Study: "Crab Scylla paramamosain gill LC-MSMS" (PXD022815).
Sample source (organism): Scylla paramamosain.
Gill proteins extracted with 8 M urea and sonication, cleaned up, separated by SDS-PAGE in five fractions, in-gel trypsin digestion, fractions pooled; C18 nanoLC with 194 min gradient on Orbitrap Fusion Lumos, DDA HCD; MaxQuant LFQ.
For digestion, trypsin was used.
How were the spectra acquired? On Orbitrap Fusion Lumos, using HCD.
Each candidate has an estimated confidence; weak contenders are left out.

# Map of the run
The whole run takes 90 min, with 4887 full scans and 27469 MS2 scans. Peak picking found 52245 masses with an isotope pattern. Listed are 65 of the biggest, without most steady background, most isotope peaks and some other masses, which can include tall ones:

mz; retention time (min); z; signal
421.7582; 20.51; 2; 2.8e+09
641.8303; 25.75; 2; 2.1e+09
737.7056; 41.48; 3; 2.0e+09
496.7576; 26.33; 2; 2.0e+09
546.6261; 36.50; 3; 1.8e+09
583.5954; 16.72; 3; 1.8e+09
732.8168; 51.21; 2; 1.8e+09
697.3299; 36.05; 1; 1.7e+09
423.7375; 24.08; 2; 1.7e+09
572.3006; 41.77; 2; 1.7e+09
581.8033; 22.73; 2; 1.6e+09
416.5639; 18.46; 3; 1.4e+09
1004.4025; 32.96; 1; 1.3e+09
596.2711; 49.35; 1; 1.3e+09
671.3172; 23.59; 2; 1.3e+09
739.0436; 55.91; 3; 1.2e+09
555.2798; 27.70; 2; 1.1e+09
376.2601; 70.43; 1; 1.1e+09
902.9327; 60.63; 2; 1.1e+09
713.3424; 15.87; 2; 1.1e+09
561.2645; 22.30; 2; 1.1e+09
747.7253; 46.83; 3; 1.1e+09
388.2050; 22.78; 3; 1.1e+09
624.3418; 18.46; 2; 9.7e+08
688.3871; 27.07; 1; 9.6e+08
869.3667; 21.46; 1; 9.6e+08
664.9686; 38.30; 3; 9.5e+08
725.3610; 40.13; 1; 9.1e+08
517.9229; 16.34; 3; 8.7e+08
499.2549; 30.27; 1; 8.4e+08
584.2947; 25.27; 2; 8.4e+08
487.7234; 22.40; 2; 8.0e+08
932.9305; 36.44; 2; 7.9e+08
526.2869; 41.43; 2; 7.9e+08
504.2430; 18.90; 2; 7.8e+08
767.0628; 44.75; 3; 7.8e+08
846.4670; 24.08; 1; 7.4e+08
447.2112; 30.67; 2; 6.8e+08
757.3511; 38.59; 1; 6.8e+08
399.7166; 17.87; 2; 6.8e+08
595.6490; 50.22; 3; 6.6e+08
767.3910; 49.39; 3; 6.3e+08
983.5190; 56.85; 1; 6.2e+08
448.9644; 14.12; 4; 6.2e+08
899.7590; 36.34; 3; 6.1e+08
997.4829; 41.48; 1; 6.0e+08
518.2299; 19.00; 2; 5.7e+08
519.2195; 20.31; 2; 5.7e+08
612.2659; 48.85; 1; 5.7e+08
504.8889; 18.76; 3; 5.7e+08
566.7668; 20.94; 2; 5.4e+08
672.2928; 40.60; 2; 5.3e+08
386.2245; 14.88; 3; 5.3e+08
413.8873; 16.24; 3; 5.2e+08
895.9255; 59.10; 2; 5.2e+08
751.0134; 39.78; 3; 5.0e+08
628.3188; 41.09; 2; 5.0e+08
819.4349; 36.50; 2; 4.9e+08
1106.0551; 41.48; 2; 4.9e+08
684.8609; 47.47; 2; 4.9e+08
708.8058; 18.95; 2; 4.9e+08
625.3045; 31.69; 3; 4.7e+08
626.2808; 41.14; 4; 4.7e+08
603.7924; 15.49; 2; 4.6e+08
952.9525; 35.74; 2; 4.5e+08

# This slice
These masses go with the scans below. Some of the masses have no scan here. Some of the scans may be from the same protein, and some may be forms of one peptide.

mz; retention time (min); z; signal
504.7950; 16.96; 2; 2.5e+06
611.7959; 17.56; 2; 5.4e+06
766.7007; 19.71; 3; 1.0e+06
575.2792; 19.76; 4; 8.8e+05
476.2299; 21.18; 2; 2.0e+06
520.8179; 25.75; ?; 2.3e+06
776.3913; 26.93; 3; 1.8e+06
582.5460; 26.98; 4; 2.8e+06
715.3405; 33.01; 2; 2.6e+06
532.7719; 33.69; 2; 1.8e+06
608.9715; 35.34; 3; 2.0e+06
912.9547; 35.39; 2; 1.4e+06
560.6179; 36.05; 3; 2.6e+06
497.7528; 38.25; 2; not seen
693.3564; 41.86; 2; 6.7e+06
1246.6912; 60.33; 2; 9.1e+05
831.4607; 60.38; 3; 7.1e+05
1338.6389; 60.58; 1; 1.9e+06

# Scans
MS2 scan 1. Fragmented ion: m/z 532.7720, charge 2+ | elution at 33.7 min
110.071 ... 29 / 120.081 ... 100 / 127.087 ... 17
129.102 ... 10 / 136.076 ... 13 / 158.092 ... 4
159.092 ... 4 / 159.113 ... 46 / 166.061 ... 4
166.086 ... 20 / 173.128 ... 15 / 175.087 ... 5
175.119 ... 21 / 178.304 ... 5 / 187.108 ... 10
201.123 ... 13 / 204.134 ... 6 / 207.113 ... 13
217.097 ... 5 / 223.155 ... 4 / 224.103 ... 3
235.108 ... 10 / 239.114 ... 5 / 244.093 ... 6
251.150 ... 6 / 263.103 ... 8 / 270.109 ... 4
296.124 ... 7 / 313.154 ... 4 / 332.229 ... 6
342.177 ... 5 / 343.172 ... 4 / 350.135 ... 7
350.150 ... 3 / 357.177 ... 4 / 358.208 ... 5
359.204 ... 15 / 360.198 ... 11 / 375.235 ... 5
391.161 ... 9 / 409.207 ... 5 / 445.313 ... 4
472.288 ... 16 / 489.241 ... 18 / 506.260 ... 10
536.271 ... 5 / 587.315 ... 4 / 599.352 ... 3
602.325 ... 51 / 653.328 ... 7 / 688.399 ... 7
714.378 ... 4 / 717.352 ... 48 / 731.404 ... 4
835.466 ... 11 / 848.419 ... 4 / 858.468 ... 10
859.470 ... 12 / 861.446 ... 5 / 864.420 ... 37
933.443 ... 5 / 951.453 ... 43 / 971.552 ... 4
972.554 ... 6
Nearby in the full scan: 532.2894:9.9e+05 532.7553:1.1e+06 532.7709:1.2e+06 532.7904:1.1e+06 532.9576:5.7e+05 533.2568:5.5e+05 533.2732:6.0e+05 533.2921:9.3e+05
Interpretation: LSFDLENAR (prob. 99%)
Matched peaks:
110.071 ... 29 [n/a] / 120.081 ... 100 [immonium F] / 127.087 ... 17 [n/a]
129.102 ... 10 [n/a] / 136.076 ... 13 [n/a] / 158.092 ... 4 [y_1-NH3]
159.092 ... 4 [n/a] / 159.113 ... 46 [n/a] / 166.061 ... 4 [n/a]
166.086 ... 20 [n/a] / 173.128 ... 15 [a_2] / 175.087 ... 5 [n/a]
175.119 ... 21 [y_1] / 178.304 ... 5 [n/a] / 187.108 ... 10 [n/a]
201.123 ... 13 [b_2] / 204.134 ... 6 [n/a] / 207.113 ... 13 [int. SF-CO]
217.097 ... 5 [int. SF-H2O] / 223.155 ... 4 [n/a] / 224.103 ... 3 [n/a]
235.108 ... 10 [int. SF] / 239.114 ... 5 [n/a] / 244.093 ... 6 [int. EN]
251.150 ... 6 [n/a] / 263.103 ... 8 [int. FD] / 270.109 ... 4 [n/a]
296.124 ... 7 [n/a] / 313.154 ... 4 [n/a] / 332.229 ... 6 [n/a]
342.177 ... 5 [n/a] / 343.172 ... 4 [y_3-NH3] / 350.135 ... 7 [int. SFD]
350.150 ... 3 [n/a] / 357.177 ... 4 [int. LEN] / 358.208 ... 5 [n/a]
359.204 ... 15 [n/a] / 360.198 ... 11 [y_3] / 375.235 ... 5 [n/a]
391.161 ... 9 [n/a] / 409.207 ... 5 [n/a] / 445.313 ... 4 [n/a]
472.288 ... 16 [n/a] / 489.241 ... 18 [y_4] / 506.260 ... 10 [n/a]
536.271 ... 5 [n/a] / 587.315 ... 4 [n/a] / 599.352 ... 3 [n/a]
602.325 ... 51 [y_5] / 653.328 ... 7 [n/a] / 688.399 ... 7 [n/a]
714.378 ... 4 [n/a] / 717.352 ... 48 [y_6] / 731.404 ... 4 [n/a]
835.466 ... 11 [n/a] / 848.419 ... 4 [n/a] / 858.468 ... 10 [n/a]
859.470 ... 12 [n/a] / 861.446 ... 5 [n/a] / 864.420 ... 37 [y_7]
933.443 ... 5 [y_8-H2O] / 951.453 ... 43 [y_8] / 971.552 ... 4 [n/a]
972.554 ... 6 [n/a]

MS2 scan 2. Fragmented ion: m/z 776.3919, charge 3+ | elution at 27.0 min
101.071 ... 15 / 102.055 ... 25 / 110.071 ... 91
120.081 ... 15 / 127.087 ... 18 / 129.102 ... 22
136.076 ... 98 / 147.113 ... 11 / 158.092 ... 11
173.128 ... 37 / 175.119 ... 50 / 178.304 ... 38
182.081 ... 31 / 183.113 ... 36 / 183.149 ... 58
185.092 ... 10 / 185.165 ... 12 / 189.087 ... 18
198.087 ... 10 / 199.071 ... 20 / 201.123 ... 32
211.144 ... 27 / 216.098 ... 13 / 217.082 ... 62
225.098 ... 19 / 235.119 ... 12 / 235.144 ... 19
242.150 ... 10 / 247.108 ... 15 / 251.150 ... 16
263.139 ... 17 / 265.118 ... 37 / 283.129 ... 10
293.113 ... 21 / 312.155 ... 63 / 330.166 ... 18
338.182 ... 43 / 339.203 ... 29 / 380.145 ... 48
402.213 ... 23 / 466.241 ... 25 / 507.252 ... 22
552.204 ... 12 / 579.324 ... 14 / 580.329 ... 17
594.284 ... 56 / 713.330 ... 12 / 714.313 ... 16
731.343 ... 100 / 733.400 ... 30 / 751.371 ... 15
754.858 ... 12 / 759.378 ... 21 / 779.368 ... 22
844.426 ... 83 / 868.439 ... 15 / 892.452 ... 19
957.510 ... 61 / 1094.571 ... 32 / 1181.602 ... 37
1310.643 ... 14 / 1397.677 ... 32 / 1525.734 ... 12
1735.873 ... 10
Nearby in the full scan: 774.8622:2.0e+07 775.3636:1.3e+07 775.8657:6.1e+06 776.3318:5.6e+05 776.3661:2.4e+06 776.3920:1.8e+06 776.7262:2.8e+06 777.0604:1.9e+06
Interpretation: ISEYVPLQSESHLIHSGSTSR (prob. 99%)
Matched peaks:
101.071 ... 15 [immonium Q] / 102.055 ... 25 [immonium E] / 110.071 ... 91 [immonium H]
120.081 ... 15 [n/a] / 127.087 ... 18 [n/a] / 129.102 ... 22 [n/a]
136.076 ... 98 [immonium Y] / 147.113 ... 11 [n/a] / 158.092 ... 11 [y_1-NH3]
173.128 ... 37 [a_2] / 175.119 ... 50 [y_1] / 178.304 ... 38 [n/a]
182.081 ... 31 [n/a] / 183.113 ... 36 [b_2-H2O] / 183.149 ... 58 [int. PL-CO]
185.092 ... 10 [n/a] / 185.165 ... 12 [n/a] / 189.087 ... 18 [int. ST]
198.087 ... 10 [int. QS-H2O] / 199.071 ... 20 [int. SE-H2O] / 201.123 ... 32 [b_2]
211.144 ... 27 [int. PL] / 216.098 ... 13 [int. QS] / 217.082 ... 62 [int. SE]
225.098 ... 19 [int. SH] / 235.119 ... 12 [n/a] / 235.144 ... 19 [int. YV-CO]
242.150 ... 10 [int. LQ] / 247.108 ... 15 [n/a] / 251.150 ... 16 [int. HL]
263.139 ... 17 [int. YV] / 265.118 ... 37 [int. EY-CO] / 283.129 ... 10 [n/a]
293.113 ... 21 [int. EY] / 312.155 ... 63 [b_3-H2O] / 330.166 ... 18 [b_3]
338.182 ... 43 [int. SHL] / 339.203 ... 29 [int. PLQ] / 380.145 ... 48 [int. SEY]
402.213 ... 23 [n/a] / 466.241 ... 25 [n/a] / 507.252 ... 22 [y_5]
552.204 ... 12 [n/a] / 579.324 ... 14 [n/a] / 580.329 ... 17 [n/a]
594.284 ... 56 [y_6] / 713.330 ... 12 [y_7-H2O] / 714.313 ... 16 [y_7-NH3]
731.343 ... 100 [y_7] / 733.400 ... 30 [n/a] / 751.371 ... 15 [n/a]
754.858 ... 12 [y_14-NH3²⁺] / 759.378 ... 21 [n/a] / 779.368 ... 22 [n/a]
844.426 ... 83 [y_8] / 868.439 ... 15 [y_16²⁺] / 892.452 ... 19 [n/a]
957.510 ... 61 [y_9] / 1094.571 ... 32 [y_10] / 1181.602 ... 37 [y_11]
1310.643 ... 14 [y_12] / 1397.677 ... 32 [y_13] / 1525.734 ... 12 [y_14]
1735.873 ... 10 [y_16]

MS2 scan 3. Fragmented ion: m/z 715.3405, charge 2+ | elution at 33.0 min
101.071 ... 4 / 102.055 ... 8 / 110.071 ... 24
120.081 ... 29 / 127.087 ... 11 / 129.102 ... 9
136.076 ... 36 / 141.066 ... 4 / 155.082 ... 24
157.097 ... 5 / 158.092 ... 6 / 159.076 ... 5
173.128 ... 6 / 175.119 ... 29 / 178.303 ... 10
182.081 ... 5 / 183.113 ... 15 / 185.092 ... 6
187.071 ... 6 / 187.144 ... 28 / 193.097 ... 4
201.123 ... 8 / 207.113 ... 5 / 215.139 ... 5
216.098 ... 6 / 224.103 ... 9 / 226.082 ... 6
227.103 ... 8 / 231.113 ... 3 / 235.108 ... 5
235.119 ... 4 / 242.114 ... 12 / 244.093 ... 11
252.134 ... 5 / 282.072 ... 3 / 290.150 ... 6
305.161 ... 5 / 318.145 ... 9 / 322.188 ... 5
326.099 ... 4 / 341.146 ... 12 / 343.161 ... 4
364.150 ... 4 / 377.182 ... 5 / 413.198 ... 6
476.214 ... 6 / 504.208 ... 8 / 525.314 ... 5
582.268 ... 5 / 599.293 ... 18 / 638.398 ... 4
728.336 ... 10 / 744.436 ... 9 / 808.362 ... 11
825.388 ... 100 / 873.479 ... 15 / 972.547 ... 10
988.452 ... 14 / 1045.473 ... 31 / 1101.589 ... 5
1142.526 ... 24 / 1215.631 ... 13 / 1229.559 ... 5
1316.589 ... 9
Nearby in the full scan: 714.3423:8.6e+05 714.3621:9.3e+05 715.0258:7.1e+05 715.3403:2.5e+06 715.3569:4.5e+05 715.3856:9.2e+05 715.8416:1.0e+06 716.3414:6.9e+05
Interpretation: ISSPGYPENYFR (prob. 99%)
Matched peaks:
101.071 ... 4 [n/a] / 102.055 ... 8 [immonium E] / 110.071 ... 24 [n/a]
120.081 ... 29 [immonium F] / 127.087 ... 11 [int. PG-CO] / 129.102 ... 9 [n/a]
136.076 ... 36 [immonium Y] / 141.066 ... 4 [n/a] / 155.082 ... 24 [int. PG]
157.097 ... 5 [int. SP-CO] / 158.092 ... 6 [y_1-NH3] / 159.076 ... 5 [n/a]
173.128 ... 6 [a_2] / 175.119 ... 29 [y_1] / 178.303 ... 10 [n/a]
182.081 ... 5 [n/a] / 183.113 ... 15 [b_2-H2O] / 185.092 ... 6 [int. SP]
187.071 ... 6 [n/a] / 187.144 ... 28 [n/a] / 193.097 ... 4 [n/a]
201.123 ... 8 [b_2] / 207.113 ... 5 [n/a] / 215.139 ... 5 [n/a]
216.098 ... 6 [int. EN-CO] / 224.103 ... 9 [int. SPG-H2O] / 226.082 ... 6 [int. EN-H2O]
227.103 ... 8 [int. PE] / 231.113 ... 3 [n/a] / 235.108 ... 5 [n/a]
235.119 ... 4 [n/a] / 242.114 ... 12 [int. SPG] / 244.093 ... 11 [int. EN]
252.134 ... 5 [n/a] / 282.072 ... 3 [n/a] / 290.150 ... 6 [n/a]
305.161 ... 5 [y_2-NH3] / 318.145 ... 9 [int. PGY] / 322.188 ... 5 [y_2]
326.099 ... 4 [n/a] / 341.146 ... 12 [int. PEN] / 343.161 ... 4 [n/a]
364.150 ... 4 [n/a] / 377.182 ... 5 [n/a] / 413.198 ... 6 [y_6²⁺]
476.214 ... 6 [n/a] / 504.208 ... 8 [int. YPEN] / 525.314 ... 5 [n/a]
582.268 ... 5 [y_4-NH3] / 599.293 ... 18 [y_4] / 638.398 ... 4 [n/a]
728.336 ... 10 [y_5] / 744.436 ... 9 [n/a] / 808.362 ... 11 [y_6-NH3]
825.388 ... 100 [y_6] / 873.479 ... 15 [n/a] / 972.547 ... 10 [n/a]
988.452 ... 14 [y_7] / 1045.473 ... 31 [y_8] / 1101.589 ... 5 [n/a]
1142.526 ... 24 [y_9] / 1215.631 ... 13 [n/a] / 1229.559 ... 5 [y_10]
1316.589 ... 9 [y_11]

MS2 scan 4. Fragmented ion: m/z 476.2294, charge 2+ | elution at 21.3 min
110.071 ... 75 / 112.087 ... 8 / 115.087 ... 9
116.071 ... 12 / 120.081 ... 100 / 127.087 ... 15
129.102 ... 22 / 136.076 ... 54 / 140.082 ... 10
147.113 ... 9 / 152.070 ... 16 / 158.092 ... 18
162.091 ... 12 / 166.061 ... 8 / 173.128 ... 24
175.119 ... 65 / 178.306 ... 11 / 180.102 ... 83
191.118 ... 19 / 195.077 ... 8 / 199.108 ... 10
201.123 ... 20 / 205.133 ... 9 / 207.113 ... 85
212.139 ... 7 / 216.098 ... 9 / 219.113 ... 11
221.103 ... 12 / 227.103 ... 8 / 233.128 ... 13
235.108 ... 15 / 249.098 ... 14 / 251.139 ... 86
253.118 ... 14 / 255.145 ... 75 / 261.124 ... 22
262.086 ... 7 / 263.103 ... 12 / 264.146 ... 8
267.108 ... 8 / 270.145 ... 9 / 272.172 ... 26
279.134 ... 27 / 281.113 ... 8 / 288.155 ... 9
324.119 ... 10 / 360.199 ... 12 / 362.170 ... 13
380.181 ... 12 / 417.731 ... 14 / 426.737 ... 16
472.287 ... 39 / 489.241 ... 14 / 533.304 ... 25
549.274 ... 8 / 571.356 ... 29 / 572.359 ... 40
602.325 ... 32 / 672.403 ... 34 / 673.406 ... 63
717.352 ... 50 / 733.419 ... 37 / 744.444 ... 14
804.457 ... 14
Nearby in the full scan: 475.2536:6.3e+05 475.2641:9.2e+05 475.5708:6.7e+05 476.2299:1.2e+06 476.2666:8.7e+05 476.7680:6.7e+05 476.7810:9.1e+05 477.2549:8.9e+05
Against scan 1, the neutral mass is about 113.09 Da lighter. Shared peaks include that scan's y_1, y_3, y_4, y_5 and y_6.
Interpretation: SFDLENAR (prob. 99%)
Matched peaks:
110.071 ... 75 [n/a] / 112.087 ... 8 [immonium R-NH3] / 115.087 ... 9 [n/a]
116.071 ... 12 [n/a] / 120.081 ... 100 [immonium F] / 127.087 ... 15 [n/a]
129.102 ... 22 [n/a] / 136.076 ... 54 [n/a] / 140.082 ... 10 [n/a]
147.113 ... 9 [n/a] / 152.070 ... 16 [n/a] / 158.092 ... 18 [y_1-NH3]
162.091 ... 12 [n/a] / 166.061 ... 8 [n/a] / 173.128 ... 24 [n/a]
175.119 ... 65 [y_1] / 178.306 ... 11 [n/a] / 180.102 ... 83 [n/a]
191.118 ... 19 [n/a] / 195.077 ... 8 [n/a] / 199.108 ... 10 [n/a]
201.123 ... 20 [n/a] / 205.133 ... 9 [n/a] / 207.113 ... 85 [a_2]
212.139 ... 7 [n/a] / 216.098 ... 9 [n/a] / 219.113 ... 11 [n/a]
221.103 ... 12 [n/a] / 227.103 ... 8 [n/a] / 233.128 ... 13 [n/a]
235.108 ... 15 [b_2] / 249.098 ... 14 [n/a] / 251.139 ... 86 [n/a]
253.118 ... 14 [n/a] / 255.145 ... 75 [n/a] / 261.124 ... 22 [n/a]
262.086 ... 7 [n/a] / 263.103 ... 12 [n/a] / 264.146 ... 8 [n/a]
267.108 ... 8 [n/a] / 270.145 ... 9 [n/a] / 272.172 ... 26 [n/a]
279.134 ... 27 [n/a] / 281.113 ... 8 [n/a] / 288.155 ... 9 [n/a]
324.119 ... 10 [n/a] / 360.199 ... 12 [y_3] / 362.170 ... 13 [n/a]
380.181 ... 12 [n/a] / 417.731 ... 14 [n/a] / 426.737 ... 16 [n/a]
472.287 ... 39 [n/a] / 489.241 ... 14 [y_4] / 533.304 ... 25 [n/a]
549.274 ... 8 [n/a] / 571.356 ... 29 [n/a] / 572.359 ... 40 [n/a]
602.325 ... 32 [y_5] / 672.403 ... 34 [n/a] / 673.406 ... 63 [n/a]
717.352 ... 50 [y_6] / 733.419 ... 37 [n/a] / 744.444 ... 14 [n/a]
804.457 ... 14 [n/a]

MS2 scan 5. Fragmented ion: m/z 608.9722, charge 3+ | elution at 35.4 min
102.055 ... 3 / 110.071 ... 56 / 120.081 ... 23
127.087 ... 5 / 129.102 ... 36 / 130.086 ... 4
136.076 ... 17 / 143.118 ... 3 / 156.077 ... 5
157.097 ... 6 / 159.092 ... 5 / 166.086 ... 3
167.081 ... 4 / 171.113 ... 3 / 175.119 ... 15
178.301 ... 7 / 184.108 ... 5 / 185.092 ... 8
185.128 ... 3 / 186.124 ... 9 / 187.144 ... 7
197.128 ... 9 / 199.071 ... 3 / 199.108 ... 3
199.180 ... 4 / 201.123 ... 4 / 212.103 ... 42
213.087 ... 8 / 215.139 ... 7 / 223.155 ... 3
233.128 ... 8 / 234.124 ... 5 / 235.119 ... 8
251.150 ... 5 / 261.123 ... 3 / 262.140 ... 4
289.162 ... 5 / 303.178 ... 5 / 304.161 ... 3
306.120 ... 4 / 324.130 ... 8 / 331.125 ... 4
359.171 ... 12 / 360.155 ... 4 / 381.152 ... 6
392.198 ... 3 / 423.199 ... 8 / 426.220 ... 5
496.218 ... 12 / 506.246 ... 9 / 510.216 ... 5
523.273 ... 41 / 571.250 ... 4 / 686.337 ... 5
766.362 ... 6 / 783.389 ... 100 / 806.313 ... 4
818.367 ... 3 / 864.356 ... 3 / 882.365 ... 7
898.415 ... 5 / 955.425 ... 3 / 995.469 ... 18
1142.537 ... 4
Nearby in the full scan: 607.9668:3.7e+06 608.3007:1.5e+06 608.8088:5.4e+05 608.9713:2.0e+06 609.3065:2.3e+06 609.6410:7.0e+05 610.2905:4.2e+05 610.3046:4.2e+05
Interpretation: GVITTPNFPDPYPHNR (prob. 99%)
Matched peaks:
102.055 ... 3 [n/a] / 110.071 ... 56 [immonium H] / 120.081 ... 23 [immonium F]
127.087 ... 5 [n/a] / 129.102 ... 36 [a_2] / 130.086 ... 4 [n/a]
136.076 ... 17 [immonium Y] / 143.118 ... 3 [n/a] / 156.077 ... 5 [n/a]
157.097 ... 6 [b_2] / 159.092 ... 5 [n/a] / 166.086 ... 3 [n/a]
167.081 ... 4 [n/a] / 171.113 ... 3 [int. TP-CO] / 175.119 ... 15 [y_1]
178.301 ... 7 [n/a] / 184.108 ... 5 [int. PN-CO] / 185.092 ... 8 [int. PD-CO]
185.128 ... 3 [n/a] / 186.124 ... 9 [n/a] / 187.144 ... 7 [int. IT-CO]
197.128 ... 9 [int. IT-H2O] / 199.071 ... 3 [n/a] / 199.108 ... 3 [int. TP]
199.180 ... 4 [n/a] / 201.123 ... 4 [n/a] / 212.103 ... 42 [int. PN]
213.087 ... 8 [int. PD] / 215.139 ... 7 [int. IT] / 223.155 ... 3 [n/a]
233.128 ... 8 [int. PY-CO] / 234.124 ... 5 [n/a] / 235.119 ... 8 [int. PH]
251.150 ... 5 [n/a] / 261.123 ... 3 [int. PY] / 262.140 ... 4 [y_4²⁺]
289.162 ... 5 [y_2] / 303.178 ... 5 [n/a] / 304.161 ... 3 [n/a]
306.120 ... 4 [n/a] / 324.130 ... 8 [n/a] / 331.125 ... 4 [n/a]
359.171 ... 12 [int. PNF] / 360.155 ... 4 [int. FPD] / 381.152 ... 6 [n/a]
392.198 ... 3 [y_6²⁺] / 423.199 ... 8 [n/a] / 426.220 ... 5 [y_3]
496.218 ... 12 [n/a] / 506.246 ... 9 [y_4-NH3] / 510.216 ... 5 [n/a]
523.273 ... 41 [y_4] / 571.250 ... 4 [int. PNFPD] / 686.337 ... 5 [y_5]
766.362 ... 6 [y_6-NH3] / 783.389 ... 100 [y_6] / 806.313 ... 4 [n/a]
818.367 ... 3 [n/a] / 864.356 ... 3 [n/a] / 882.365 ... 7 [n/a]
898.415 ... 5 [y_7] / 955.425 ... 3 [n/a] / 995.469 ... 18 [y_8]
1142.537 ... 4 [y_9]

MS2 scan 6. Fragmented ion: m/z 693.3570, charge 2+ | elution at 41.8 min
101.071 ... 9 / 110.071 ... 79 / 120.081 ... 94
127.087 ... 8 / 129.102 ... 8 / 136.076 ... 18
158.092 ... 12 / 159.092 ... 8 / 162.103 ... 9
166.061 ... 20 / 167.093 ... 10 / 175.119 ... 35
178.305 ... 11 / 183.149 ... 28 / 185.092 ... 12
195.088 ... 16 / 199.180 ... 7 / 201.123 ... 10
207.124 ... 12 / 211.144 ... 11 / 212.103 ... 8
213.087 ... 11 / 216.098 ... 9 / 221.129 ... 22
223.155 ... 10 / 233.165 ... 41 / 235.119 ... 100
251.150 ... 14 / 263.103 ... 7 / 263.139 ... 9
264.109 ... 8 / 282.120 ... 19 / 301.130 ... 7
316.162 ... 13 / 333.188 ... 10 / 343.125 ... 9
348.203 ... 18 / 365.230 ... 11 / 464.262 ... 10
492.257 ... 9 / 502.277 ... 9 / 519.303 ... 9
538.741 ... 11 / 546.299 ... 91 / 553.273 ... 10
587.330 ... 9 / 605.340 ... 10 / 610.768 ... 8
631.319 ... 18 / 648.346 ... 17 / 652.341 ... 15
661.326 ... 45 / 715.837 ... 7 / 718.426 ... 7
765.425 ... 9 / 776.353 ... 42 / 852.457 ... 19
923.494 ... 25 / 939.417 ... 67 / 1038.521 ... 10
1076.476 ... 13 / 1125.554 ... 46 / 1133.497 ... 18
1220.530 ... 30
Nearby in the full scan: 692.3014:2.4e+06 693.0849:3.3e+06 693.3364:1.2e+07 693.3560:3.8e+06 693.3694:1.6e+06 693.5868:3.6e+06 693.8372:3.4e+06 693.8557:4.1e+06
Interpretation: FISDASIVSSGFR (prob. 99%)
Matched peaks:
101.071 ... 9 [n/a] / 110.071 ... 79 [n/a] / 120.081 ... 94 [immonium F]
127.087 ... 8 [n/a] / 129.102 ... 8 [n/a] / 136.076 ... 18 [n/a]
158.092 ... 12 [y_1-NH3] / 159.092 ... 8 [n/a] / 162.103 ... 9 [n/a]
166.061 ... 20 [n/a] / 167.093 ... 10 [n/a] / 175.119 ... 35 [y_1]
178.305 ... 11 [n/a] / 183.149 ... 28 [n/a] / 185.092 ... 12 [n/a]
195.088 ... 16 [n/a] / 199.180 ... 7 [n/a] / 201.123 ... 10 [n/a]
207.124 ... 12 [n/a] / 211.144 ... 11 [n/a] / 212.103 ... 8 [n/a]
213.087 ... 11 [n/a] / 216.098 ... 9 [n/a] / 221.129 ... 22 [n/a]
223.155 ... 10 [n/a] / 233.165 ... 41 [a_2] / 235.119 ... 100 [n/a]
251.150 ... 14 [n/a] / 263.103 ... 7 [n/a] / 263.139 ... 9 [n/a]
264.109 ... 8 [n/a] / 282.120 ... 19 [n/a] / 301.130 ... 7 [n/a]
316.162 ... 13 [n/a] / 333.188 ... 10 [n/a] / 343.125 ... 9 [n/a]
348.203 ... 18 [n/a] / 365.230 ... 11 [n/a] / 464.262 ... 10 [n/a]
492.257 ... 9 [n/a] / 502.277 ... 9 [n/a] / 519.303 ... 9 [n/a]
538.741 ... 11 [n/a] / 546.299 ... 91 [n/a] / 553.273 ... 10 [y_5]
587.330 ... 9 [n/a] / 605.340 ... 10 [n/a] / 610.768 ... 8 [n/a]
631.319 ... 18 [n/a] / 648.346 ... 17 [n/a] / 652.341 ... 15 [y_6]
661.326 ... 45 [n/a] / 715.837 ... 7 [n/a] / 718.426 ... 7 [n/a]
765.425 ... 9 [y_7] / 776.353 ... 42 [n/a] / 852.457 ... 19 [y_8]
923.494 ... 25 [y_9] / 939.417 ... 67 [n/a] / 1038.521 ... 10 [y_10]
1076.476 ... 13 [n/a] / 1125.554 ... 46 [y_11] / 1133.497 ... 18 [n/a]
1220.530 ... 30 [n/a]

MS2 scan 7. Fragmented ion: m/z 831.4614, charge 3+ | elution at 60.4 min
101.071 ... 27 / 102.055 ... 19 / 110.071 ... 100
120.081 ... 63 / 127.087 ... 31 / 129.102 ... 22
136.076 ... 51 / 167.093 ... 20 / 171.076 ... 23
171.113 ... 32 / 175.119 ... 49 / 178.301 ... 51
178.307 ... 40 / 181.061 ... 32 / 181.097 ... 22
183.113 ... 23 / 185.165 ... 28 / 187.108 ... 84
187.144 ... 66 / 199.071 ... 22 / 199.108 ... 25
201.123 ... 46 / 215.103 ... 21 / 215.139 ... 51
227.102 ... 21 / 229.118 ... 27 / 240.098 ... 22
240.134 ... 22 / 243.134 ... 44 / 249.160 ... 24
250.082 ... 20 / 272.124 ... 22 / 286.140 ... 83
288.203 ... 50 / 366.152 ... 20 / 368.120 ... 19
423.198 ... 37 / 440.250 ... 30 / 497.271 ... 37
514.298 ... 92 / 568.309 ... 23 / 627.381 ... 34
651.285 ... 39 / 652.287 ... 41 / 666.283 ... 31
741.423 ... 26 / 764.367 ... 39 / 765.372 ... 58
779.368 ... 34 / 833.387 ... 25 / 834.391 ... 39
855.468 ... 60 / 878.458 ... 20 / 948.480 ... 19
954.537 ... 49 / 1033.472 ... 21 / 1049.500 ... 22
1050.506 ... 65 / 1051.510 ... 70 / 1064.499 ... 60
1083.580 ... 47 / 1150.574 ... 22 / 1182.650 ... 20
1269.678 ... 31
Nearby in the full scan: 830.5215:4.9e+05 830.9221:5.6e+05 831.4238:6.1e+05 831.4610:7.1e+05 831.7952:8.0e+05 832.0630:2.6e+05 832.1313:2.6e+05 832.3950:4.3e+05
Interpretation: TLPTLQQSLAGLSVEVNNLPELR (prob. 99%)
Matched peaks:
101.071 ... 27 [immonium Q] / 102.055 ... 19 [immonium E] / 110.071 ... 100 [n/a]
120.081 ... 63 [n/a] / 127.087 ... 31 [n/a] / 129.102 ... 22 [n/a]
136.076 ... 51 [n/a] / 167.093 ... 20 [n/a] / 171.076 ... 23 [n/a]
171.113 ... 32 [n/a] / 175.119 ... 49 [y_1] / 178.301 ... 51 [n/a]
178.307 ... 40 [n/a] / 181.061 ... 32 [n/a] / 181.097 ... 22 [n/a]
183.113 ... 23 [n/a] / 185.165 ... 28 [n/a] / 187.108 ... 84 [n/a]
187.144 ... 66 [a_2] / 199.071 ... 22 [n/a] / 199.108 ... 25 [n/a]
201.123 ... 46 [n/a] / 215.103 ... 21 [n/a] / 215.139 ... 51 [b_2]
227.102 ... 21 [n/a] / 229.118 ... 27 [n/a] / 240.098 ... 22 [n/a]
240.134 ... 22 [n/a] / 243.134 ... 44 [n/a] / 249.160 ... 24 [n/a]
250.082 ... 20 [n/a] / 272.124 ... 22 [n/a] / 286.140 ... 83 [n/a]
288.203 ... 50 [y_2] / 366.152 ... 20 [n/a] / 368.120 ... 19 [n/a]
423.198 ... 37 [n/a] / 440.250 ... 30 [int. PTLQ] / 497.271 ... 37 [y_4-NH3]
514.298 ... 92 [y_4] / 568.309 ... 23 [int. PTLQQ] / 627.381 ... 34 [y_5]
651.285 ... 39 [n/a] / 652.287 ... 41 [n/a] / 666.283 ... 31 [n/a]
741.423 ... 26 [y_6] / 764.367 ... 39 [n/a] / 765.372 ... 58 [n/a]
779.368 ... 34 [n/a] / 833.387 ... 25 [n/a] / 834.391 ... 39 [n/a]
855.468 ... 60 [y_7] / 878.458 ... 20 [n/a] / 948.480 ... 19 [n/a]
954.537 ... 49 [y_8] / 1033.472 ... 21 [n/a] / 1049.500 ... 22 [n/a]
1050.506 ... 65 [n/a] / 1051.510 ... 70 [n/a] / 1064.499 ... 60 [n/a]
1083.580 ... 47 [y_9] / 1150.574 ... 22 [n/a] / 1182.650 ... 20 [y_10]
1269.678 ... 31 [y_11]

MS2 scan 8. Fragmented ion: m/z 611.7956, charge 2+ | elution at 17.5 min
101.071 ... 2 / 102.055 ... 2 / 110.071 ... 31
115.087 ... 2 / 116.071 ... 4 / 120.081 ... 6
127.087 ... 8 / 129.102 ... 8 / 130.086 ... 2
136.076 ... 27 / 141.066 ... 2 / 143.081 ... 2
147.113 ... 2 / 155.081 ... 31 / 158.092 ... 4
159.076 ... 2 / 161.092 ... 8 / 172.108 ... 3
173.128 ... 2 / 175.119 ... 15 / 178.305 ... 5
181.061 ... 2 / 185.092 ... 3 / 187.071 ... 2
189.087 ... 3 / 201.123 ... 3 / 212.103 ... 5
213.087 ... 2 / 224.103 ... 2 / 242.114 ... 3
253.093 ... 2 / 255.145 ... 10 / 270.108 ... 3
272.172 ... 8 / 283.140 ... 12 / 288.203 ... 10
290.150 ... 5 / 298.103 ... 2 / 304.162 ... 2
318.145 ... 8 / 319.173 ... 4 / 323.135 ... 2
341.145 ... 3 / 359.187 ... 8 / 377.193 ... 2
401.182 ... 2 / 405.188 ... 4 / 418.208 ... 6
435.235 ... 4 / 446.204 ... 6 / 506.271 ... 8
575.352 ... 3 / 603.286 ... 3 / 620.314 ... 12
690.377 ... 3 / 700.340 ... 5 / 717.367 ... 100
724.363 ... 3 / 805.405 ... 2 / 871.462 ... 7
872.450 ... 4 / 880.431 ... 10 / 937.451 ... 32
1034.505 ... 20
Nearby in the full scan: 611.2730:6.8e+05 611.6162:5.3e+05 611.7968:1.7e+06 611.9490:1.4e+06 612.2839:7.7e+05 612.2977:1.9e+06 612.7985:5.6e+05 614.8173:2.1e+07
Interpretation: TSPGYPNAYPR (prob. 99%)
Matched peaks:
101.071 ... 2 [n/a] / 102.055 ... 2 [n/a] / 110.071 ... 31 [n/a]
115.087 ... 2 [n/a] / 116.071 ... 4 [n/a] / 120.081 ... 6 [n/a]
127.087 ... 8 [int. PG-CO] / 129.102 ... 8 [n/a] / 130.086 ... 2 [n/a]
136.076 ... 27 [immonium Y] / 141.066 ... 2 [n/a] / 143.081 ... 2 [n/a]
147.113 ... 2 [n/a] / 155.081 ... 31 [int. PG] / 158.092 ... 4 [y_1-NH3]
159.076 ... 2 [n/a] / 161.092 ... 8 [a_2] / 172.108 ... 3 [n/a]
173.128 ... 2 [n/a] / 175.119 ... 15 [y_1] / 178.305 ... 5 [n/a]
181.061 ... 2 [n/a] / 185.092 ... 3 [int. SP] / 187.071 ... 2 [n/a]
189.087 ... 3 [b_2] / 201.123 ... 3 [n/a] / 212.103 ... 5 [int. PN]
213.087 ... 2 [n/a] / 224.103 ... 2 [int. SPG-H2O] / 242.114 ... 3 [int. SPG]
253.093 ... 2 [n/a] / 255.145 ... 10 [y_2-NH3] / 270.108 ... 3 [n/a]
272.172 ... 8 [y_2] / 283.140 ... 12 [int. PNA] / 288.203 ... 10 [n/a]
290.150 ... 5 [n/a] / 298.103 ... 2 [n/a] / 304.162 ... 2 [n/a]
318.145 ... 8 [int. PGY] / 319.173 ... 4 [n/a] / 323.135 ... 2 [n/a]
341.145 ... 3 [n/a] / 359.187 ... 8 [y_6²⁺] / 377.193 ... 2 [n/a]
401.182 ... 2 [n/a] / 405.188 ... 4 [n/a] / 418.208 ... 6 [y_3-NH3]
435.235 ... 4 [y_3] / 446.204 ... 6 [int. YPNA] / 506.271 ... 8 [y_4]
575.352 ... 3 [n/a] / 603.286 ... 3 [n/a] / 620.314 ... 12 [y_5]
690.377 ... 3 [n/a] / 700.340 ... 5 [y_6-NH3] / 717.367 ... 100 [y_6]
724.363 ... 3 [n/a] / 805.405 ... 2 [n/a] / 871.462 ... 7 [n/a]
872.450 ... 4 [n/a] / 880.431 ... 10 [y_7] / 937.451 ... 32 [y_8]
1034.505 ... 20 [y_9]

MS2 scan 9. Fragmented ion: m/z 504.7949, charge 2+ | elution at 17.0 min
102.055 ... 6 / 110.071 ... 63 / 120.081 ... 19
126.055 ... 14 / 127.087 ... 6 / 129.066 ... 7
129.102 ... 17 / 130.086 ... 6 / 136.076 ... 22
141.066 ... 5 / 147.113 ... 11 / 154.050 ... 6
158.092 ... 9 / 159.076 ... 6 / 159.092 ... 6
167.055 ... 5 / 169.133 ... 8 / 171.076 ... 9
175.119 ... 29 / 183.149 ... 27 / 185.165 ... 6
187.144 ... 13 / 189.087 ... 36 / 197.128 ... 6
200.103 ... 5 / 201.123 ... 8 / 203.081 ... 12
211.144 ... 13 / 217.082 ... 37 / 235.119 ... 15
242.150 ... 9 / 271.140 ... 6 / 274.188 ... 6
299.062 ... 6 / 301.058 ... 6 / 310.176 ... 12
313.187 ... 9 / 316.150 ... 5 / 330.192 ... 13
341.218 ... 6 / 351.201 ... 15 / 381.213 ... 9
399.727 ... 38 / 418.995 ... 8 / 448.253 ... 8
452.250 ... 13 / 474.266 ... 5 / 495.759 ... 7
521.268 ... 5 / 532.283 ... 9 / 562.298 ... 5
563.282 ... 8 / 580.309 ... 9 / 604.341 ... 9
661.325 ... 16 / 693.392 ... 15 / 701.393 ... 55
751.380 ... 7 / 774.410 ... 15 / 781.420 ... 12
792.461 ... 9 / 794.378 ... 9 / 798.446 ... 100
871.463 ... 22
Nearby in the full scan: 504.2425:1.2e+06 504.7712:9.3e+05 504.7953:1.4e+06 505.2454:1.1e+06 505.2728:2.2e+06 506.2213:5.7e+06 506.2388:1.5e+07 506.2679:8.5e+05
Interpretation: LPPPVATSAR (prob. 99%)
Matched peaks:
102.055 ... 6 [n/a] / 110.071 ... 63 [n/a] / 120.081 ... 19 [n/a]
126.055 ... 14 [n/a] / 127.087 ... 6 [n/a] / 129.066 ... 7 [n/a]
129.102 ... 17 [n/a] / 130.086 ... 6 [n/a] / 136.076 ... 22 [n/a]
141.066 ... 5 [n/a] / 147.113 ... 11 [n/a] / 154.050 ... 6 [n/a]
158.092 ... 9 [y_1-NH3] / 159.076 ... 6 [n/a] / 159.092 ... 6 [n/a]
167.055 ... 5 [n/a] / 169.133 ... 8 [n/a] / 171.076 ... 9 [n/a]
175.119 ... 29 [y_1] / 183.149 ... 27 [a_2] / 185.165 ... 6 [n/a]
187.144 ... 13 [n/a] / 189.087 ... 36 [n/a] / 197.128 ... 6 [n/a]
200.103 ... 5 [n/a] / 201.123 ... 8 [n/a] / 203.081 ... 12 [n/a]
211.144 ... 13 [b_2] / 217.082 ... 37 [n/a] / 235.119 ... 15 [n/a]
242.150 ... 9 [n/a] / 271.140 ... 6 [n/a] / 274.188 ... 6 [n/a]
299.062 ... 6 [n/a] / 301.058 ... 6 [n/a] / 310.176 ... 12 [n/a]
313.187 ... 9 [n/a] / 316.150 ... 5 [n/a] / 330.192 ... 13 [n/a]
341.218 ... 6 [n/a] / 351.201 ... 15 [y_7²⁺] / 381.213 ... 9 [n/a]
399.727 ... 38 [y_8²⁺] / 418.995 ... 8 [n/a] / 448.253 ... 8 [y_9²⁺]
452.250 ... 13 [n/a] / 474.266 ... 5 [n/a] / 495.759 ... 7 [n/a]
521.268 ... 5 [n/a] / 532.283 ... 9 [n/a] / 562.298 ... 5 [n/a]
563.282 ... 8 [n/a] / 580.309 ... 9 [n/a] / 604.341 ... 9 [y_6]
661.325 ... 16 [n/a] / 693.392 ... 15 [n/a] / 701.393 ... 55 [y_7]
751.380 ... 7 [n/a] / 774.410 ... 15 [n/a] / 781.420 ... 12 [y_8-NH3]
792.461 ... 9 [n/a] / 794.378 ... 9 [n/a] / 798.446 ... 100 [y_8]
871.463 ... 22 [n/a]

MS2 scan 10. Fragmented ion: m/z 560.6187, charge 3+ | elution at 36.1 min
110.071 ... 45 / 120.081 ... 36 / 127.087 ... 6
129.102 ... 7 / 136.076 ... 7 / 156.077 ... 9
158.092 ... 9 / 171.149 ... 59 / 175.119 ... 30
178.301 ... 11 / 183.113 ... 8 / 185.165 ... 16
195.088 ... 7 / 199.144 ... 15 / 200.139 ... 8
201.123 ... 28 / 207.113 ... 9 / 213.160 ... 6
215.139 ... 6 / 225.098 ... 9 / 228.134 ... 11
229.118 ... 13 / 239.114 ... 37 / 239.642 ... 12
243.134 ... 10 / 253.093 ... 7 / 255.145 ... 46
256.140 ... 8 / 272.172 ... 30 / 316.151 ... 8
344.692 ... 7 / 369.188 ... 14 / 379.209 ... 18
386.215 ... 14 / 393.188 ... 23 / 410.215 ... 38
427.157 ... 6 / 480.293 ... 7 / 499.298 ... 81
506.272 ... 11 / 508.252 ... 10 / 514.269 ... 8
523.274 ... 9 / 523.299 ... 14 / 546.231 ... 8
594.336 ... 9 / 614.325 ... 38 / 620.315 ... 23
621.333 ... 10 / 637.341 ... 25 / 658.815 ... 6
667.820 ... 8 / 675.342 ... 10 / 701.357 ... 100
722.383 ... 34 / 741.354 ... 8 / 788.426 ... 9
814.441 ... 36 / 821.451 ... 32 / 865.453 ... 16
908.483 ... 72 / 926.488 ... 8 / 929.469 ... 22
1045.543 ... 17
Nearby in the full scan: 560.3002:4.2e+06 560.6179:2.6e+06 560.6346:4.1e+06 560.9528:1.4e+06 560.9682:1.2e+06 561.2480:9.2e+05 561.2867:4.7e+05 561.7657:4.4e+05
Interpretation: VVFSSDHSVTLEGFR (prob. 99%)
Matched peaks:
110.071 ... 45 [immonium H] / 120.081 ... 36 [immonium F] / 127.087 ... 6 [n/a]
129.102 ... 7 [n/a] / 136.076 ... 7 [n/a] / 156.077 ... 9 [n/a]
158.092 ... 9 [y_1-NH3] / 171.149 ... 59 [a_2] / 175.119 ... 30 [y_1]
178.301 ... 11 [n/a] / 183.113 ... 8 [n/a] / 185.165 ... 16 [n/a]
195.088 ... 7 [n/a] / 199.144 ... 15 [b_2] / 200.139 ... 8 [n/a]
201.123 ... 28 [n/a] / 207.113 ... 9 [n/a] / 213.160 ... 6 [n/a]
215.139 ... 6 [n/a] / 225.098 ... 9 [n/a] / 228.134 ... 11 [n/a]
229.118 ... 13 [n/a] / 239.114 ... 37 [n/a] / 239.642 ... 12 [n/a]
243.134 ... 10 [n/a] / 253.093 ... 7 [n/a] / 255.145 ... 46 [n/a]
256.140 ... 8 [n/a] / 272.172 ... 30 [n/a] / 316.151 ... 8 [n/a]
344.692 ... 7 [n/a] / 369.188 ... 14 [n/a] / 379.209 ... 18 [y_3]
386.215 ... 14 [n/a] / 393.188 ... 23 [n/a] / 410.215 ... 38 [n/a]
427.157 ... 6 [int. SSDH] / 480.293 ... 7 [n/a] / 499.298 ... 81 [n/a]
506.272 ... 11 [n/a] / 508.252 ... 10 [y_4] / 514.269 ... 8 [y_9-H2O²⁺]
523.274 ... 9 [y_9²⁺] / 523.299 ... 14 [n/a] / 546.231 ... 8 [n/a]
594.336 ... 9 [n/a] / 614.325 ... 38 [n/a] / 620.315 ... 23 [n/a]
621.333 ... 10 [y_5] / 637.341 ... 25 [n/a] / 658.815 ... 6 [y_12-H2O²⁺]
667.820 ... 8 [y_12²⁺] / 675.342 ... 10 [n/a] / 701.357 ... 100 [n/a]
722.383 ... 34 [y_6] / 741.354 ... 8 [y_13²⁺] / 788.426 ... 9 [n/a]
814.441 ... 36 [n/a] / 821.451 ... 32 [y_7] / 865.453 ... 16 [n/a]
908.483 ... 72 [y_8] / 926.488 ... 8 [n/a] / 929.469 ... 22 [n/a]
1045.543 ... 17 [y_9]

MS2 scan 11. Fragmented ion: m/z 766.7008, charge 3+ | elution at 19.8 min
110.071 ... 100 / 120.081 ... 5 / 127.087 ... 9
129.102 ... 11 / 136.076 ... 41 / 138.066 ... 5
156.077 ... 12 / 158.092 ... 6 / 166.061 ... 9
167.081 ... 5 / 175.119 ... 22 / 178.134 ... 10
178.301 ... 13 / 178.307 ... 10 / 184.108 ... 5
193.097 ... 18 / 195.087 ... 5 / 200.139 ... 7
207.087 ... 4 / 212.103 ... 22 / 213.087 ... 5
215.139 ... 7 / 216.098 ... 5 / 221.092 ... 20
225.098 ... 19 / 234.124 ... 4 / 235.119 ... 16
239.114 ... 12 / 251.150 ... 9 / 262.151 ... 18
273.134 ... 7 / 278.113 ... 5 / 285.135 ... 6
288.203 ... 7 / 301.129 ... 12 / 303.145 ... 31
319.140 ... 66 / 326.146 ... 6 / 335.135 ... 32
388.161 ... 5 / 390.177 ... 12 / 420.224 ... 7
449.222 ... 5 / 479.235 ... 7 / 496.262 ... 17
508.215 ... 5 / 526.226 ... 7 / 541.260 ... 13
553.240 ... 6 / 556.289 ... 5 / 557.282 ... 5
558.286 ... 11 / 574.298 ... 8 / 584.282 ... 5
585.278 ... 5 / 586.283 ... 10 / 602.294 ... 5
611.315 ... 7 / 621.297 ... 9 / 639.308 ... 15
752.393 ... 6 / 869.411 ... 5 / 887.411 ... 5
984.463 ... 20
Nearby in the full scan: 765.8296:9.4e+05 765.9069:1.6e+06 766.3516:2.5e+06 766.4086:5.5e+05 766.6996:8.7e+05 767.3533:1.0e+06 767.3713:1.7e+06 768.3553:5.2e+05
Interpretation: HTETGIITSPNYPNNYPHSR (prob. 90%)
Matched peaks:
110.071 ... 100 [immonium H] / 120.081 ... 5 [n/a] / 127.087 ... 9 [n/a]
129.102 ... 11 [n/a] / 136.076 ... 41 [immonium Y] / 138.066 ... 5 [n/a]
156.077 ... 12 [n/a] / 158.092 ... 6 [y_1-NH3] / 166.061 ... 9 [n/a]
167.081 ... 5 [n/a] / 175.119 ... 22 [y_1] / 178.134 ... 10 [n/a]
178.301 ... 13 [n/a] / 178.307 ... 10 [n/a] / 184.108 ... 5 [n/a]
193.097 ... 18 [n/a] / 195.087 ... 5 [n/a] / 200.139 ... 7 [n/a]
207.087 ... 4 [n/a] / 212.103 ... 22 [n/a] / 213.087 ... 5 [n/a]
215.139 ... 7 [n/a] / 216.098 ... 5 [n/a] / 221.092 ... 20 [n/a]
225.098 ... 19 [n/a] / 234.124 ... 4 [n/a] / 235.119 ... 16 [n/a]
239.114 ... 12 [b_2] / 251.150 ... 9 [n/a] / 262.151 ... 18 [y_2]
273.134 ... 7 [n/a] / 278.113 ... 5 [n/a] / 285.135 ... 6 [n/a]
288.203 ... 7 [n/a] / 301.129 ... 12 [n/a] / 303.145 ... 31 [n/a]
319.140 ... 66 [n/a] / 326.146 ... 6 [int. PNN] / 335.135 ... 32 [n/a]
388.161 ... 5 [n/a] / 390.177 ... 12 [n/a] / 420.224 ... 7 [n/a]
449.222 ... 5 [n/a] / 479.235 ... 7 [y_4-NH3] / 496.262 ... 17 [y_4]
508.215 ... 5 [b_5-H2O] / 526.226 ... 7 [b_5] / 541.260 ... 13 [n/a]
553.240 ... 6 [n/a] / 556.289 ... 5 [n/a] / 557.282 ... 5 [n/a]
558.286 ... 11 [n/a] / 574.298 ... 8 [n/a] / 584.282 ... 5 [n/a]
585.278 ... 5 [n/a] / 586.283 ... 10 [n/a] / 602.294 ... 5 [n/a]
611.315 ... 7 [a_6] / 621.297 ... 9 [b_6-H2O] / 639.308 ... 15 [b_6]
752.393 ... 6 [b_7] / 869.411 ... 5 [n/a] / 887.411 ... 5 [y_7]
984.463 ... 20 [y_8]

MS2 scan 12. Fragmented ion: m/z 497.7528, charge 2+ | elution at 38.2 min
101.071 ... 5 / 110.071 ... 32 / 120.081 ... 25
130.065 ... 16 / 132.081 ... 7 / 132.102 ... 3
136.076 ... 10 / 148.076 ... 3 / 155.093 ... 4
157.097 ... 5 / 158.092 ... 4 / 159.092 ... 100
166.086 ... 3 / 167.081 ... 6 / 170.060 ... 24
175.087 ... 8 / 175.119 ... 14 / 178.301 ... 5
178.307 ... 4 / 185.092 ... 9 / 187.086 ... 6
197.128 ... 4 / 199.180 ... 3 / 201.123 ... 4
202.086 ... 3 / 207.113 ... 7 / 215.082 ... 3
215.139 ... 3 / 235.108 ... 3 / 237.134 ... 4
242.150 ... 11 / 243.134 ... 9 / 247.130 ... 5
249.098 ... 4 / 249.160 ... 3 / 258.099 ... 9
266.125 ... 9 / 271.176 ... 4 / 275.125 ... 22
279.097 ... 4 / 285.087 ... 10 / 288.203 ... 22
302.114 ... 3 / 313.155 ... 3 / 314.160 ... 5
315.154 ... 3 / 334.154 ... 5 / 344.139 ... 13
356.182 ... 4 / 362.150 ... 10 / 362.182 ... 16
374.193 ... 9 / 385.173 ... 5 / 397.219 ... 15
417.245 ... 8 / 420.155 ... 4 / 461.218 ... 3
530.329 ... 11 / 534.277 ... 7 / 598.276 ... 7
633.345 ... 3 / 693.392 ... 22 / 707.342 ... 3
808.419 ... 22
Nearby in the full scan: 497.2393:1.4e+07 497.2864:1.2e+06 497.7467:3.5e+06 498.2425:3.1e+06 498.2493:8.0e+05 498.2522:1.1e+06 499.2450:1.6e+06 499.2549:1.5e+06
Interpretation: WDYIEIR (prob. 99%)
Matched peaks:
101.071 ... 5 [n/a] / 110.071 ... 32 [n/a] / 120.081 ... 25 [n/a]
130.065 ... 16 [n/a] / 132.081 ... 7 [n/a] / 132.102 ... 3 [n/a]
136.076 ... 10 [immonium Y] / 148.076 ... 3 [n/a] / 155.093 ... 4 [n/a]
157.097 ... 5 [n/a] / 158.092 ... 4 [y_1-NH3] / 159.092 ... 100 [immonium W]
166.086 ... 3 [n/a] / 167.081 ... 6 [n/a] / 170.060 ... 24 [n/a]
175.087 ... 8 [n/a] / 175.119 ... 14 [y_1] / 178.301 ... 5 [n/a]
178.307 ... 4 [n/a] / 185.092 ... 9 [n/a] / 187.086 ... 6 [n/a]
197.128 ... 4 [n/a] / 199.180 ... 3 [n/a] / 201.123 ... 4 [n/a]
202.086 ... 3 [n/a] / 207.113 ... 7 [n/a] / 215.082 ... 3 [n/a]
215.139 ... 3 [n/a] / 235.108 ... 3 [n/a] / 237.134 ... 4 [n/a]
242.150 ... 11 [n/a] / 243.134 ... 9 [n/a] / 247.130 ... 5 [n/a]
249.098 ... 4 [n/a] / 249.160 ... 3 [n/a] / 258.099 ... 9 [n/a]
266.125 ... 9 [n/a] / 271.176 ... 4 [y_2-NH3] / 275.125 ... 22 [n/a]
279.097 ... 4 [n/a] / 285.087 ... 10 [n/a] / 288.203 ... 22 [y_2]
302.114 ... 3 [b_2] / 313.155 ... 3 [n/a] / 314.160 ... 5 [n/a]
315.154 ... 3 [n/a] / 334.154 ... 5 [n/a] / 344.139 ... 13 [n/a]
356.182 ... 4 [n/a] / 362.150 ... 10 [n/a] / 362.182 ... 16 [n/a]
374.193 ... 9 [n/a] / 385.173 ... 5 [n/a] / 397.219 ... 15 [n/a]
417.245 ... 8 [y_3] / 420.155 ... 4 [n/a] / 461.218 ... 3 [n/a]
530.329 ... 11 [y_4] / 534.277 ... 7 [n/a] / 598.276 ... 7 [n/a]
633.345 ... 3 [n/a] / 693.392 ... 22 [y_5] / 707.342 ... 3 [n/a]
808.419 ... 22 [y_6]

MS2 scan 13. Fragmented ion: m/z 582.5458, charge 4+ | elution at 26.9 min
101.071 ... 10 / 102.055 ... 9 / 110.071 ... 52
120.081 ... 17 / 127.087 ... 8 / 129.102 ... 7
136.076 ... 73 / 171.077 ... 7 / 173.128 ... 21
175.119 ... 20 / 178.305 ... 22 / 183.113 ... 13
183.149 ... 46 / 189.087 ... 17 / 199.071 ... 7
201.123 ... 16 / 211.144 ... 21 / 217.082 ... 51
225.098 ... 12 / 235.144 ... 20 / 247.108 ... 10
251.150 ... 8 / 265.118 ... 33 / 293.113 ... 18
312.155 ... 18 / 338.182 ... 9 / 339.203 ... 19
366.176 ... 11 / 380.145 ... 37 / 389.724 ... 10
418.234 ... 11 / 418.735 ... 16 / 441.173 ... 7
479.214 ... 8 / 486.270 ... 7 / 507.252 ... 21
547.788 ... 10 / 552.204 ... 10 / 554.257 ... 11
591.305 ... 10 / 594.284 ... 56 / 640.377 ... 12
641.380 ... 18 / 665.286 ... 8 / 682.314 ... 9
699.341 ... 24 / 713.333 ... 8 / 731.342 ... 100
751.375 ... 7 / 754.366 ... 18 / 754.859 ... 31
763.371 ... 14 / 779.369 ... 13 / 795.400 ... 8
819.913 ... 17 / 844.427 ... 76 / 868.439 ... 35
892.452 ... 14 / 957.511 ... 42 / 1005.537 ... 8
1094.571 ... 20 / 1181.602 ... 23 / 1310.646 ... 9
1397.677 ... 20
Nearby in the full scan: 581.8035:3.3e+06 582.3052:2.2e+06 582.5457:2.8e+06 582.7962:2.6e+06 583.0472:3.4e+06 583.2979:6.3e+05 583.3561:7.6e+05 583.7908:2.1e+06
Same neutral mass as scan 2, at another charge and at about the same time. Shared peaks include scan 2's y_7, y_8, y_9, y_10, y_11, y_12, y_13 and y_16²⁺.
Interpretation: ISEYVPLQSESHLIHSGSTSR (prob. 99%)
Matched peaks:
101.071 ... 10 [immonium Q] / 102.055 ... 9 [immonium E] / 110.071 ... 52 [immonium H]
120.081 ... 17 [n/a] / 127.087 ... 8 [n/a] / 129.102 ... 7 [n/a]
136.076 ... 73 [immonium Y] / 171.077 ... 7 [int. ST-H2O] / 173.128 ... 21 [a_2]
175.119 ... 20 [y_1] / 178.305 ... 22 [n/a] / 183.113 ... 13 [b_2-H2O]
183.149 ... 46 [int. PL-CO] / 189.087 ... 17 [int. ST] / 199.071 ... 7 [int. SE-H2O]
201.123 ... 16 [b_2] / 211.144 ... 21 [int. PL] / 217.082 ... 51 [int. SE]
225.098 ... 12 [int. SH] / 235.144 ... 20 [n/a] / 247.108 ... 10 [n/a]
251.150 ... 8 [int. HL] / 265.118 ... 33 [int. EY-CO] / 293.113 ... 18 [int. EY]
312.155 ... 18 [b_3-H2O] / 338.182 ... 9 [int. SHL] / 339.203 ... 19 [int. PLQ]
366.176 ... 11 [y_7²⁺] / 380.145 ... 37 [int. SEY] / 389.724 ... 10 [n/a]
418.234 ... 11 [n/a] / 418.735 ... 16 [n/a] / 441.173 ... 7 [int. SESH]
479.214 ... 8 [int. SEYV] / 486.270 ... 7 [n/a] / 507.252 ... 21 [y_5]
547.788 ... 10 [y_10²⁺] / 552.204 ... 10 [n/a] / 554.257 ... 11 [n/a]
591.305 ... 10 [y_11²⁺] / 594.284 ... 56 [y_6] / 640.377 ... 12 [n/a]
641.380 ... 18 [n/a] / 665.286 ... 8 [n/a] / 682.314 ... 9 [n/a]
699.341 ... 24 [y_13²⁺] / 713.333 ... 8 [y_7-H2O] / 731.342 ... 100 [y_7]
751.375 ... 7 [n/a] / 754.366 ... 18 [y_14-H2O²⁺] / 754.859 ... 31 [y_14-NH3²⁺]
763.371 ... 14 [y_14²⁺] / 779.369 ... 13 [n/a] / 795.400 ... 8 [n/a]
819.913 ... 17 [y_15²⁺] / 844.427 ... 76 [y_8] / 868.439 ... 35 [y_16²⁺]
892.452 ... 14 [n/a] / 957.511 ... 42 [y_9] / 1005.537 ... 8 [n/a]
1094.571 ... 20 [y_10] / 1181.602 ... 23 [y_11] / 1310.646 ... 9 [y_12]
1397.677 ... 20 [y_13]

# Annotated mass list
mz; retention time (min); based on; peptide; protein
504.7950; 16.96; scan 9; LPPPVATSAR; Cubilin (A0AAW0URK2)
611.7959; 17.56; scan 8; TSPGYPNAYPR; Cubilin (A0AAW0URK2)
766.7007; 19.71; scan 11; HTETGIITSPNYPNNYPHSR; Cubilin (A0AAW0URK2)
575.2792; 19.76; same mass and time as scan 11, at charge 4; HTETGIITSPNYPNNYPHSR; Cubilin (A0AAW0URK2)
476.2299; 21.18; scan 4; SFDLENAR; Cubilin (A0AAW0URK2)
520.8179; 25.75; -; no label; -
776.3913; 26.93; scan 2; ISEYVPLQSESHLIHSGSTSR; Cubilin (A0AAW0URK2)
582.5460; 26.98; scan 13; ISEYVPLQSESHLIHSGSTSR; Cubilin (A0AAW0URK2)
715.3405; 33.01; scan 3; ISSPGYPENYFR; Cubilin (A0AAW0URK2)
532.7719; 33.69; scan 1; LSFDLENAR; Cubilin (A0AAW0URK2)
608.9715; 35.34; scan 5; GVITTPNFPDPYPHNR; Cubilin (A0AAW0URK2)
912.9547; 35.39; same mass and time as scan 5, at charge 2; GVITTPNFPDPYPHNR; Cubilin (A0AAW0URK2)
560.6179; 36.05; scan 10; VVFSSDHSVTLEGFR; Cubilin (A0AAW0URK2)
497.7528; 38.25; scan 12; WDYIEIR; Cubilin (A0AAW0URK2)
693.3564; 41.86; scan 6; FISDASIVSSGFR; Cubilin (A0AAW0URK2)
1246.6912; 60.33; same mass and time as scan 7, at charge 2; TLPTLQQSLAGLSVEVNNLPELR; Cubilin (A0AAW0URK2)
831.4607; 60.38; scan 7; TLPTLQQSLAGLSVEVNNLPELR; Cubilin (A0AAW0URK2)
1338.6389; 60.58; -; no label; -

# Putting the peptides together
- Scans 1, 2, 3, 4, 5, 6, 7, 8, 9, 10, 11, 12 and 13: 12 peptides of Cubilin (O3P69_001286, A0AAW0URK2). These scans cover residues 803-825, 1517-1523, 1821-1840, 2056-2071, 2132-2141, 2181-2191, 2870-2881, 3732-3740, 3893-3907, 4108-4128 and 4171-4183 of its 4429 residues.